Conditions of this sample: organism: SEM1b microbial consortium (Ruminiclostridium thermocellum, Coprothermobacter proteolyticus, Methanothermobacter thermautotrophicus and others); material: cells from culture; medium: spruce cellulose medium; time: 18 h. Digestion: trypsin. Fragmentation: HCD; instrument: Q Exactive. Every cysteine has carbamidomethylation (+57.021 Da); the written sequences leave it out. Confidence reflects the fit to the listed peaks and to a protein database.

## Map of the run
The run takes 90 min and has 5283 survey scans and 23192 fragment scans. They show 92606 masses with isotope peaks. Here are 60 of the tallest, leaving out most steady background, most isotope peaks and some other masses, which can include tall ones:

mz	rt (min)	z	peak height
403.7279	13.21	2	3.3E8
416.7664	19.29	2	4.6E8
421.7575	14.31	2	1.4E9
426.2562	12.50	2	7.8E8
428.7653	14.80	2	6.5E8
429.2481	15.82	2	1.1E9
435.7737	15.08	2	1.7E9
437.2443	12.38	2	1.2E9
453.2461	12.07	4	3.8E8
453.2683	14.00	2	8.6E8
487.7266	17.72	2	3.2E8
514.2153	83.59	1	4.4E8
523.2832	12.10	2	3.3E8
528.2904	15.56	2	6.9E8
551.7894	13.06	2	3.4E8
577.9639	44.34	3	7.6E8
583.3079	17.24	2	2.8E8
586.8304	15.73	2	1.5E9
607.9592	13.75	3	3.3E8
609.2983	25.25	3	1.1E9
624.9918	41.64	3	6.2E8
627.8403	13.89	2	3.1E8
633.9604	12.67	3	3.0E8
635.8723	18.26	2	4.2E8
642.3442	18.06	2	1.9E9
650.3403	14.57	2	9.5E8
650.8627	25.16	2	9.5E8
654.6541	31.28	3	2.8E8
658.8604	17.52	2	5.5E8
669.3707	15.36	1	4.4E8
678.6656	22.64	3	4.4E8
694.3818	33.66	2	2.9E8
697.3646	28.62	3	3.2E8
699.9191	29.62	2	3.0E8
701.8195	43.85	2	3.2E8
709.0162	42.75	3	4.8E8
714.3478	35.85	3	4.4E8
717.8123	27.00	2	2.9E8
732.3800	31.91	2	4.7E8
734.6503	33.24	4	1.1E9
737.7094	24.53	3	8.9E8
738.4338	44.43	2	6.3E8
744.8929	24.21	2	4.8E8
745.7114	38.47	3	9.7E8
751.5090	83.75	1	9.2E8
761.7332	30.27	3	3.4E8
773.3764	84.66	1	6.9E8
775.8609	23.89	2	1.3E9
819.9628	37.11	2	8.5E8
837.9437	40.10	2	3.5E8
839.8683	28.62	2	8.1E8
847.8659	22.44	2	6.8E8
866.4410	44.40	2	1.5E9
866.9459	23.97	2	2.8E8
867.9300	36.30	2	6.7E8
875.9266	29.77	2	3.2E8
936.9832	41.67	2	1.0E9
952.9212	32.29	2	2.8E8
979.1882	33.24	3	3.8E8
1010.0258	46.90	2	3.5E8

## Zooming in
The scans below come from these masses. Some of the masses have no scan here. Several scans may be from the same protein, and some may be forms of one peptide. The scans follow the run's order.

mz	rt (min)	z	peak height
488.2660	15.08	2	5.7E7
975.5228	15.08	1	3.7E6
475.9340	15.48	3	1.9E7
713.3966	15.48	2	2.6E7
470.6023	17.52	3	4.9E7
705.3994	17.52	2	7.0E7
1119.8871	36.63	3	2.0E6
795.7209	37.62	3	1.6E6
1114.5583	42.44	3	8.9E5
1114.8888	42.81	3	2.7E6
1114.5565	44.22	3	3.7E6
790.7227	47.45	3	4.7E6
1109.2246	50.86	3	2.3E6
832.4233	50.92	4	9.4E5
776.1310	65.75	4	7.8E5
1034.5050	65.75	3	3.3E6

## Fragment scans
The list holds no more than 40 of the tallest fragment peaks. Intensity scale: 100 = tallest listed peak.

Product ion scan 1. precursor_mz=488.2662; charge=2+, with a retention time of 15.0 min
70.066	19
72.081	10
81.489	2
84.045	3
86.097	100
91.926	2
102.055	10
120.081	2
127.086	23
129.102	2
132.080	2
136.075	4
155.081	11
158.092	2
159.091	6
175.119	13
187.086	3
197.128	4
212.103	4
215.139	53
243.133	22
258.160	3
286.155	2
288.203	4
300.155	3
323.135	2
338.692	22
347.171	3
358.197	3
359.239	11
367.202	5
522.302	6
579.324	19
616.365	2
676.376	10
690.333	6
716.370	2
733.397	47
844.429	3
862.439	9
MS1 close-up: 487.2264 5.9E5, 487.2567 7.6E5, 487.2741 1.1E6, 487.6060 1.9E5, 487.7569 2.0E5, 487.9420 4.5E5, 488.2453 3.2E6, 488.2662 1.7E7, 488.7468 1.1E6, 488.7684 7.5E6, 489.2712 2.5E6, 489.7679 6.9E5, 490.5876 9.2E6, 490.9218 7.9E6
Possible identities:
1) LEGPGYALR, 99%
Peak identities: immonium L/I 86.097, a2 215.139, y7 733.397, internal GP-28 127.086, b2 243.133, y6^2 338.692, immonium P 70.066, y5 579.324, y1 175.119, y3 359.239, internal GP 155.081, y6 676.376, immonium E 102.055, y8 862.439, y4 522.302, y7^2 367.202, internal GPG 212.103, y2 288.203, immonium Y 136.075, y8-18 844.429, b3 300.155, immonium E-18 84.045, y7-17 716.370, y1-17 158.092

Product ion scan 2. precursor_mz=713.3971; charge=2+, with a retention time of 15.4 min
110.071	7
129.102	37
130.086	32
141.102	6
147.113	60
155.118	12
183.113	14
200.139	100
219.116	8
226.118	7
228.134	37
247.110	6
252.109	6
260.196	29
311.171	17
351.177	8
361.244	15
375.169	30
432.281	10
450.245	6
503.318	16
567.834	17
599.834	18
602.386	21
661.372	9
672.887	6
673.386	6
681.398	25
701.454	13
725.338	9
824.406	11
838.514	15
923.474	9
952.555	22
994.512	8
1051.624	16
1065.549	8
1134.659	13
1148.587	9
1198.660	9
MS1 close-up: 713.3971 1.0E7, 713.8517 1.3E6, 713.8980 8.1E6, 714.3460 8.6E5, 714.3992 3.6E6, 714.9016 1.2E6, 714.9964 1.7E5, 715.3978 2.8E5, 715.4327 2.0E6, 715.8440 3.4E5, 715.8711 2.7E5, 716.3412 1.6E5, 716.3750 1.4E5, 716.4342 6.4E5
Possible identities:
1) NIM[+15.9949]VNHVVAATLK, 99%
Peak identities: a2 200.139, y1 147.113, b2 228.134, y1-18 129.102, y1-17 130.086, b3 375.169, y2 260.196, precursor-64^2 681.398, y9 952.555, y6 602.386, y11^2 599.834, y11-64^2 567.834, b3-64 311.171, y5 503.318, y10 1051.624, y8 838.514, y3 361.244, y11-64 1134.659, y7 701.454, b7 824.406, y4 432.281, b8 923.474, b11-18 1148.587, b6 725.338, y11 1198.660, internal VNH 351.177, b10 1065.549, internal M[+15.9949]V-28 219.116, b9 994.512, immonium H 110.071, internal VNHV 450.245, internal M[+15.9949]V 247.110, internal NH 252.109

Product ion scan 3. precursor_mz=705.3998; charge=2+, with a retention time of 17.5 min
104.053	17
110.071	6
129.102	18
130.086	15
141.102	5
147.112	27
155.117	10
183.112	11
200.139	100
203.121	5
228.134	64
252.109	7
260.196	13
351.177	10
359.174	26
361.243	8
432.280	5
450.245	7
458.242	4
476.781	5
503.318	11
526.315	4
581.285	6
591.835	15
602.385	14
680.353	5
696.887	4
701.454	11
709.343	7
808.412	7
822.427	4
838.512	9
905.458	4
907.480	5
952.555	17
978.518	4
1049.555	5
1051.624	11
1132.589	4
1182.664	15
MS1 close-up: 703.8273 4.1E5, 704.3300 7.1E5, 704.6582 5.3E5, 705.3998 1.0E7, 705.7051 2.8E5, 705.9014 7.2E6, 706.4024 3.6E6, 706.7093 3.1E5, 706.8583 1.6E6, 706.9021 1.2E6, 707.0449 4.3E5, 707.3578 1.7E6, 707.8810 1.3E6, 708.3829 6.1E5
Relative to scan 2, the neutral mass is about 15.99 Da lighter. The peaks in common include scan 2's y3, y4, y5, y6, y7, y8, y9 and y10. Moved by the same mass: that scan's b3 to 359.174, b6 to 709.343, b7 to 808.412, b8 to 907.480, b9 to 978.518.
Possible identities:
1) NIMVNHVVAATLK, 99%
Peak identities: a2 200.139, b2 228.134, y1 147.112, b3 359.174, y1-18 129.102, y9 952.555, immonium M 104.053, y1-17 130.086, y11^2 591.835, y11 1182.664, y6 602.385, y2 260.196, y10 1051.624, y7 701.454, y5 503.318, internal VNH 351.177, y8 838.512, y3 361.243, internal VNHV 450.245, internal NH 252.109, b7 808.412, b6 709.343, immonium H 110.071, y9^2 476.781, b8 907.480, y4 432.280, b10 1049.555, b11-18 1132.589, b4 458.242, precursor-17^2 696.887, b9 978.518, y10^2 526.315

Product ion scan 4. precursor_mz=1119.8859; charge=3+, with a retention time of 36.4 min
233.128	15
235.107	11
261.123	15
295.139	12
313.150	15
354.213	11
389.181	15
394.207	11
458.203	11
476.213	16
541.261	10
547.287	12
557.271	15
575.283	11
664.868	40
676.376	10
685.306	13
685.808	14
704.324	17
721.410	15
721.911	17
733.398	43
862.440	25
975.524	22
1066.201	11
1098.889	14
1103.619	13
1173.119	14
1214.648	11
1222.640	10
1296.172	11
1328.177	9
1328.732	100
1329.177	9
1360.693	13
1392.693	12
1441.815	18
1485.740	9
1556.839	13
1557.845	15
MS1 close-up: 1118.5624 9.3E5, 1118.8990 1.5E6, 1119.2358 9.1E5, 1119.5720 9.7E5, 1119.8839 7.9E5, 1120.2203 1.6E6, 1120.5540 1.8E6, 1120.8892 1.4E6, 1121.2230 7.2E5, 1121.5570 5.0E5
Against scan 1, the neutral mass is about 2382.12 Da heavier. Shared peaks include that scan's y6, y7 and y8.
Possible identities:
1) YPQSVEYM[+15.9949]GANIATM[+15.9949]LDIPQKLEGPGYALR, 90%
Peak identities: y12 1328.732, y7 733.398, y12^2 664.868, y8 862.440, y9 975.524, y13 1441.815, y13^2 isotope 721.911, b6 704.324, b4 476.213, a2 233.128, b5-18 557.271, internal PQS 313.150, b3 389.181, b2 261.123, y14 isotope 1557.845, y13^2 721.410, y14 1556.839, y10 1103.619, a5 547.287, internal PQS-18 295.139, internal PQK 354.213, b5 575.283, internal YA 235.107, y11-17 1214.648, b4-18 458.203, internal PQSVE 541.261, y6 676.376

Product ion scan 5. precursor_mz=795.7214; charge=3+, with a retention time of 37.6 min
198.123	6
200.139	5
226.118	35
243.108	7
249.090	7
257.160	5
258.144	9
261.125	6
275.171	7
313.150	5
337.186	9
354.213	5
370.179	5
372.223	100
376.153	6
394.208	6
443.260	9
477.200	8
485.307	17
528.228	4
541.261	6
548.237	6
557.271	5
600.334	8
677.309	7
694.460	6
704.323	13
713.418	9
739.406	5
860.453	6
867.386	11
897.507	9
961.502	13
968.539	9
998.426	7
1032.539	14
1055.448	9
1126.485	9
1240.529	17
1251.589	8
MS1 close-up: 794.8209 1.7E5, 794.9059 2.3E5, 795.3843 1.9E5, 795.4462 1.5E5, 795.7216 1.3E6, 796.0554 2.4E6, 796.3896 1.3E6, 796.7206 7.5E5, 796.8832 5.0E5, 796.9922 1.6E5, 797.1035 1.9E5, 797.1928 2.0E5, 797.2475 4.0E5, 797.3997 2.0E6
Possible identities:
1) YPQSVEYMGANIATM[+15.9949]LDIPQK, 99%
Peak identities: y3 372.223, internal PQ 226.118, b11 1240.529, y4 485.307, y9 1032.539, b6 704.323, y8 961.502, b7 867.386, y6 713.418, b9 1055.448, y2-17 258.144, y9-64 968.539, b10 1126.485, y8-64 897.507, internal TM[+15.9949]LD 477.200, y5 600.334, y2 275.171, internal TM[+15.9949] 249.090, b8 998.426, internal GAN 243.108, b2 261.125, internal M[+15.9949]LD 376.153, internal PQSVE 541.261, internal PQ-28 198.123, y7 860.453, y3-18 354.213, internal PQS 313.150, b5-18 557.271, y2-18 257.160

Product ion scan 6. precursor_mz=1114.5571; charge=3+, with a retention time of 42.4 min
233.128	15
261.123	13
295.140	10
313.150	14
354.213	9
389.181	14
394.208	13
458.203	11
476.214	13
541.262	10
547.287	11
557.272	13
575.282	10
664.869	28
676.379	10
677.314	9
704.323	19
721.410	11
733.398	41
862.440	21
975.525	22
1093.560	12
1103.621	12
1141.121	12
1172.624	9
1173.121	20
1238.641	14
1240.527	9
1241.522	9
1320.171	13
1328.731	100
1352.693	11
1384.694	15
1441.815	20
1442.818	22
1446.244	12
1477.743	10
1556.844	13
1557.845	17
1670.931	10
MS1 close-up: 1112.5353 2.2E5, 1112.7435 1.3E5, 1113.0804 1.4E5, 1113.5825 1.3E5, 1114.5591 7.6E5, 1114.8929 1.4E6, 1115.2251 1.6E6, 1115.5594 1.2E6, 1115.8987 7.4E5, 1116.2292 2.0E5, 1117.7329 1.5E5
Against scan 4, the neutral mass is about 15.99 Da lighter. Shared peaks include that scan's y8, y9, y10, y12, y12^2, y13, y13^2 and y14.
Possible identities:
1) YPQSVEYMGANIATM[+15.9949]LDIPQKLEGPGYALR, 98%
Peak identities: y12 1328.731, y7 733.398, y12^2 664.869, y9 975.525, y13 isotope 1442.818, y8 862.440, y22^2 isotope 1173.121, y13 1441.815, b6 704.323, y14 isotope 1557.845, a2 233.128, b3 389.181, internal PQS 313.150, b2 261.123, y14 1556.844, b4 476.214, b5-18 557.272, y10 1103.621, y13^2 721.410, a5 547.287, b4-18 458.203, internal PQS-18 295.140, internal PQSVE 541.262, y6 676.379, b5 575.282, internal PQK 354.213, b11 isotope 1241.522, y22^2 1172.624, b11 1240.527

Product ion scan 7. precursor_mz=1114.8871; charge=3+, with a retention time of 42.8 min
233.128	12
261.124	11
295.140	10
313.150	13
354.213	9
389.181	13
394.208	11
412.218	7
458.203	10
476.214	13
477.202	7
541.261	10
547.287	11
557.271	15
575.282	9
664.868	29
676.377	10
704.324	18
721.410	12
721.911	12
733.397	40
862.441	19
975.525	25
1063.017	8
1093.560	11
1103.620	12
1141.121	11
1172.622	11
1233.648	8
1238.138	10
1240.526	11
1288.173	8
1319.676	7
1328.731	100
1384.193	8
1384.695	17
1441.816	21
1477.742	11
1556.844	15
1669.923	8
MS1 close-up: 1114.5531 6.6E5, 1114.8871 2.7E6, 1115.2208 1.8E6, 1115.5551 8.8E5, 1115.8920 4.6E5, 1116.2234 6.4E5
Possible identities:
1) YPQSVEYMGANIATM[+15.9949]LDIPQKLEGPGYALR at M+1, 98%
Peak identities: y12 1328.731, y7 733.397, y12^2 664.868, y9 975.525, y13 1441.816, y8 862.441, b6 704.324, y25^2 isotope 1384.695, b5-18 557.271, y14 1556.844, b4 476.214, internal PQS 313.150, b3 389.181, y13^2 isotope 721.911, a2 233.128, y10 1103.620, y13^2 721.410, a5 547.287, y22^2 1172.622, b2 261.124, b11 1240.526, b4-18 458.203, internal PQS-18 295.140, y23^2 1238.138, y6 676.377, internal PQSVE 541.261, internal PQK 354.213, b5 575.282, y15 1669.923, y25^2 1384.193, internal PQSV 412.218, y24^2 1319.676, internal TM[+15.9949]LD 477.202

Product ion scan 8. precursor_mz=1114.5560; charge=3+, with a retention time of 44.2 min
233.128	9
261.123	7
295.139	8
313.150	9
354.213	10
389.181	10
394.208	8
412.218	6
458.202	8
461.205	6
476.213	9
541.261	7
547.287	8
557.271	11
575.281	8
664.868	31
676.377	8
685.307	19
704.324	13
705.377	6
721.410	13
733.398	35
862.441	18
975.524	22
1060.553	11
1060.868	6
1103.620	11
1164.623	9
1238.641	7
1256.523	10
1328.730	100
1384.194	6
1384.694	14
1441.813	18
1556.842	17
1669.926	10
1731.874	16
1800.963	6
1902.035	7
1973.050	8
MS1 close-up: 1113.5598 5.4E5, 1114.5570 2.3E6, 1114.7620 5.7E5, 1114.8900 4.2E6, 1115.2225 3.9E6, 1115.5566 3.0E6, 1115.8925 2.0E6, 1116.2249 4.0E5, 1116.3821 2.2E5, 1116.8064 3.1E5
Same precursor as scan 6, but 2 min later. A modification may sit on another residue here, which would move the fragments between the two sites. The peaks in common include that scan's y8, y9, y10, y12, y12^2, y13, y13^2 and y14.
Possible identities:
1) YPQSVEYM[+15.9949]GANIATMLDIPQKLEGPGYALR, 99%
Peak identities: y12 1328.730, y7 733.398, y12^2 664.868, y9 975.524, y8 862.441, y13 1441.813, y14 1556.842, y25^2 isotope 1384.694, y13^2 721.410, b6 704.324, b5-18 557.271, y10 1103.620, internal PQK 354.213, b3 389.181, b11 1256.523, y15 1669.926, internal PQS 313.150, y22^2 1164.623, a2 233.128, b4 476.213, y18 1973.050, a5 547.287, b5 575.281, y6 676.377, b4-18 458.202, internal PQS-18 295.139, b2 261.123, internal PQSVE 541.261, y16 1800.963, y25^2 1384.194, internal TMLD 461.205, internal PQSV 412.218

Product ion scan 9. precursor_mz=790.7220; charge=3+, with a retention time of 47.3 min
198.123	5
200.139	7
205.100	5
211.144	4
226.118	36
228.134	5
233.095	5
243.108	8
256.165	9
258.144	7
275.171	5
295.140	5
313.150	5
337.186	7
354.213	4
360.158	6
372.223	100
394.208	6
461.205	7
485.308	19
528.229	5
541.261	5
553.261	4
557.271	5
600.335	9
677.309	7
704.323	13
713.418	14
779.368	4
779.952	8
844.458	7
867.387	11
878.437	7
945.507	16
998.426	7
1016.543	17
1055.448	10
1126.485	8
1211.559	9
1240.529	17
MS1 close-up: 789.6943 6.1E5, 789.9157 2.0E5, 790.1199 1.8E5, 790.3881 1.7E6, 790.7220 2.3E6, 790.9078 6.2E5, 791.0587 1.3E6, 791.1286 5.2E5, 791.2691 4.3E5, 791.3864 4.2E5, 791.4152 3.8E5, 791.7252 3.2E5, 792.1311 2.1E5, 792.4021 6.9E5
Possible identities:
1) YPQSVEYMGANIATMLDIPQK at M+1, 98%
Peak identities: y3 372.223, internal PQ 226.118, y4 485.308, b11 1240.529, y9 1016.543, y8 945.507, y6 713.418, b6 704.323, b7 867.387, b9 1055.448, y5 600.335, b10 1126.485, internal GAN 243.108, y7 844.458, internal NI-28 200.139, y2-17 258.144, b8 998.426, internal TMLD 461.205, internal MLD 360.158, internal PQSVE 541.261, y2 275.171, internal PQ-28 198.123, internal NI 228.134, internal PQS 313.150, internal TM 233.095, b5-18 557.271, internal TM-28 205.100, internal PQS-18 295.140, y3-18 354.213, internal IP 211.144

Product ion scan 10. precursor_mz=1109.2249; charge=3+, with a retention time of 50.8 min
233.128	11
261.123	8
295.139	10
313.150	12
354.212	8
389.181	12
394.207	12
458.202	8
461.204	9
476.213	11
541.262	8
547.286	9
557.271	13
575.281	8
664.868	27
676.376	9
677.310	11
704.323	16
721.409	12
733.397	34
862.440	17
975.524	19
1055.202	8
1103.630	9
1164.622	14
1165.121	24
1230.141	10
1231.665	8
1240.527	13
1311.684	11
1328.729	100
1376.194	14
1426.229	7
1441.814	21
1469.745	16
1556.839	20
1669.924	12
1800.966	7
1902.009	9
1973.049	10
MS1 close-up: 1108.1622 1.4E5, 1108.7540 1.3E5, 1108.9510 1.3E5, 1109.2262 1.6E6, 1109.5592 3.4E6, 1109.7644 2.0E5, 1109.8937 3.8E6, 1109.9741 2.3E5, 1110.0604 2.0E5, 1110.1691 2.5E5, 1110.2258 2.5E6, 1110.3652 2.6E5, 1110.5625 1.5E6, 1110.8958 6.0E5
Compared with scan 8, this peptide measures about 15.99 Da lighter. The peaks in common include scan 8's y12^2, y13, y13^2, y14, y15, y16, y18 and y22^2. Moved by the same mass, divided by the ion's charge: that scan's b11 to 1240.527, y25^2 to 1376.194.
Possible identities:
1) YPQSVEYMGANIATMLDIPQKLEGPGYALR, 99%
Peak identities: y12 1328.729, y7 733.397, y12^2 664.868, y22^2 isotope 1165.121, y13 1441.814, y14 1556.839, y9 975.524, y8 862.440, b6 704.323, y22^2 1164.622, y25^2 1376.194, b5-18 557.271, b11 1240.527, y13^2 721.409, y15 1669.924, b3 389.181, internal PQS 313.150, b4 476.213, a2 233.128, y18 1973.049, internal PQS-18 295.139, y23^2 1230.141, a5 547.286, y17 1902.009, y6 676.376, internal TMLD 461.204, internal PQK 354.212, b5 575.281, b2 261.123, b4-18 458.202, internal PQSVE 541.262, y16 1800.966

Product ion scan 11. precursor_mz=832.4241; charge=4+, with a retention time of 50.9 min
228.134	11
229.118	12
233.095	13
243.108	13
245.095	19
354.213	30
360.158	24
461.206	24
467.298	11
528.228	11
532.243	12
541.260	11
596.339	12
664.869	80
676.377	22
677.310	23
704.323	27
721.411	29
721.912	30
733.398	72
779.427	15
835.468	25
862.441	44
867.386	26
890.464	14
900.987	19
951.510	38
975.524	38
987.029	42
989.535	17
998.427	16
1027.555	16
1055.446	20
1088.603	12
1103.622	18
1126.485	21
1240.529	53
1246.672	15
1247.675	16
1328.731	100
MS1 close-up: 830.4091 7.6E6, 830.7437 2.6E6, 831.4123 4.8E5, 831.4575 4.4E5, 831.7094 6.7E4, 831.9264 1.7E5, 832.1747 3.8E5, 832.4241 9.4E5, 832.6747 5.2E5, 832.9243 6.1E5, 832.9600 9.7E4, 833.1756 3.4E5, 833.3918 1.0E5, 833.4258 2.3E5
Possible identities:
1) YPQSVEYMGANIATMLDIPQKLEGPGYALR at M+1, 85%
2) PYQSVEYMGANIATMLDIPQKLEGPGYALR at M+1, 15%
Peak identities under the best match: y12 1328.731, y12^2 664.869, y7 733.398, b11 1240.529, y8 862.441, y18^2 987.029, y9 975.524, y17^2 951.510, internal PQK 354.213, y13^2 isotope 721.912, y13^2 721.411, b6 704.323, b7 867.386, y15^2 835.468, internal MLD 360.158, internal TMLD 461.206, y6 676.377, b10 1126.485, b9 1055.446, y16^2 900.987, y10 1103.622, b8 998.427, internal GAN 243.108, internal TM 233.095, internal PQKLE 596.339, internal VE 229.118, internal IPQK 467.298, internal PQSVE 541.260, internal NI 228.134

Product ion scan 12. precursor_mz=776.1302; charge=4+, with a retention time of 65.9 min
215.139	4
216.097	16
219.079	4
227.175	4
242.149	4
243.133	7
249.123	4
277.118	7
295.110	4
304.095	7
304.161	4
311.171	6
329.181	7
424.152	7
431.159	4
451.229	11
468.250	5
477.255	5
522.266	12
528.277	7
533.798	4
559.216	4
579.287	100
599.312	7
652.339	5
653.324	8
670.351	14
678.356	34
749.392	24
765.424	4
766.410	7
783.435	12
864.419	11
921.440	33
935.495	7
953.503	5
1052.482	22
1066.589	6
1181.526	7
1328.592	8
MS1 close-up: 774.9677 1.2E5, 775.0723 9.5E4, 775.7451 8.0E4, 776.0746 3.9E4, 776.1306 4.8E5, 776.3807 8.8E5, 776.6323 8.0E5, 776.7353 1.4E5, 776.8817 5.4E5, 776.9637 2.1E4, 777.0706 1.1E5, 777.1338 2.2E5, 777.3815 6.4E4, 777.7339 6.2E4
Possible identities:
1) NTLQAAALSTILEQTAM[+15.9949]FEMGDAVGAFER, 99%
Peak identities: y5 579.287, y6 678.356, y9 921.440, y7 749.392, y10 1052.482, b2 216.097, b7 670.351, b8 783.435, y4 522.266, y3 451.229, y8 864.419, b7-17 653.324, y12 1328.592, internal FE 277.118, b3 329.181, y11 1181.526, b8-17 766.410, b5 528.277, internal MGD 304.095, internal LE 243.133, internal M[+15.9949]FE 424.152, b6 599.312, b3-18 311.171, b11-18 1066.589, b10-18 953.503, b7-18 652.339, internal M[+15.9949]F 295.110, b8-18 765.424, internal TL 215.139, internal IL 227.175, y2 304.161, internal FE-28 249.123, internal LQ 242.149, internal AM[+15.9949] 219.079

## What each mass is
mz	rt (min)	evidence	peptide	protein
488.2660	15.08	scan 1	LEGPGYALR	mcrB
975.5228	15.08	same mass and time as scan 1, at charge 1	LEGPGYALR	mcrB
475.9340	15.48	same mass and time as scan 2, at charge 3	NIM[+15.9949]VNHVVAATLK	mcrB
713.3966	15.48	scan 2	NIM[+15.9949]VNHVVAATLK	mcrB
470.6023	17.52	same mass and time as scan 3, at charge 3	NIMVNHVVAATLK	mcrB
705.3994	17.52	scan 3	NIMVNHVVAATLK	mcrB
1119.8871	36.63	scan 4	YPQSVEYM[+15.9949]GANIATM[+15.9949]LDIPQKLEGPGYALR	mcrB
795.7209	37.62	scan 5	YPQSVEYMGANIATM[+15.9949]LDIPQK	mcrB
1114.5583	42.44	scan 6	YPQSVEYMGANIATM[+15.9949]LDIPQKLEGPGYALR	mcrB
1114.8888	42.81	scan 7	YPQSVEYMGANIATM[+15.9949]LDIPQKLEGPGYALR at M+1	mcrB
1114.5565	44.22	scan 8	YPQSVEYM[+15.9949]GANIATMLDIPQKLEGPGYALR	mcrB
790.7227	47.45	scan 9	YPQSVEYMGANIATMLDIPQK at M+1	mcrB
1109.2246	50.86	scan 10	YPQSVEYMGANIATMLDIPQKLEGPGYALR	mcrB
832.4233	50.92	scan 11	YPQSVEYMGANIATMLDIPQKLEGPGYALR at M+1	mcrB
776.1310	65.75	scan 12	NTLQAAALSTILEQTAM[+15.9949]FEMGDAVGAFER	mcrB
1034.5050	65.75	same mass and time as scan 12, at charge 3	NTLQAAALSTILEQTAM[+15.9949]FEMGDAVGAFER	mcrB

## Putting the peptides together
- Scans 1, 2, 3, 4, 5, 6, 7, 8, 9, 10, 11 and 12: 5 peptides of Methyl-coenzyme M reductase I subunit beta (mcrB, O27236, Methanothermobacter thermautotrophicus). These scans cover residues 164-235 of its 443 residues.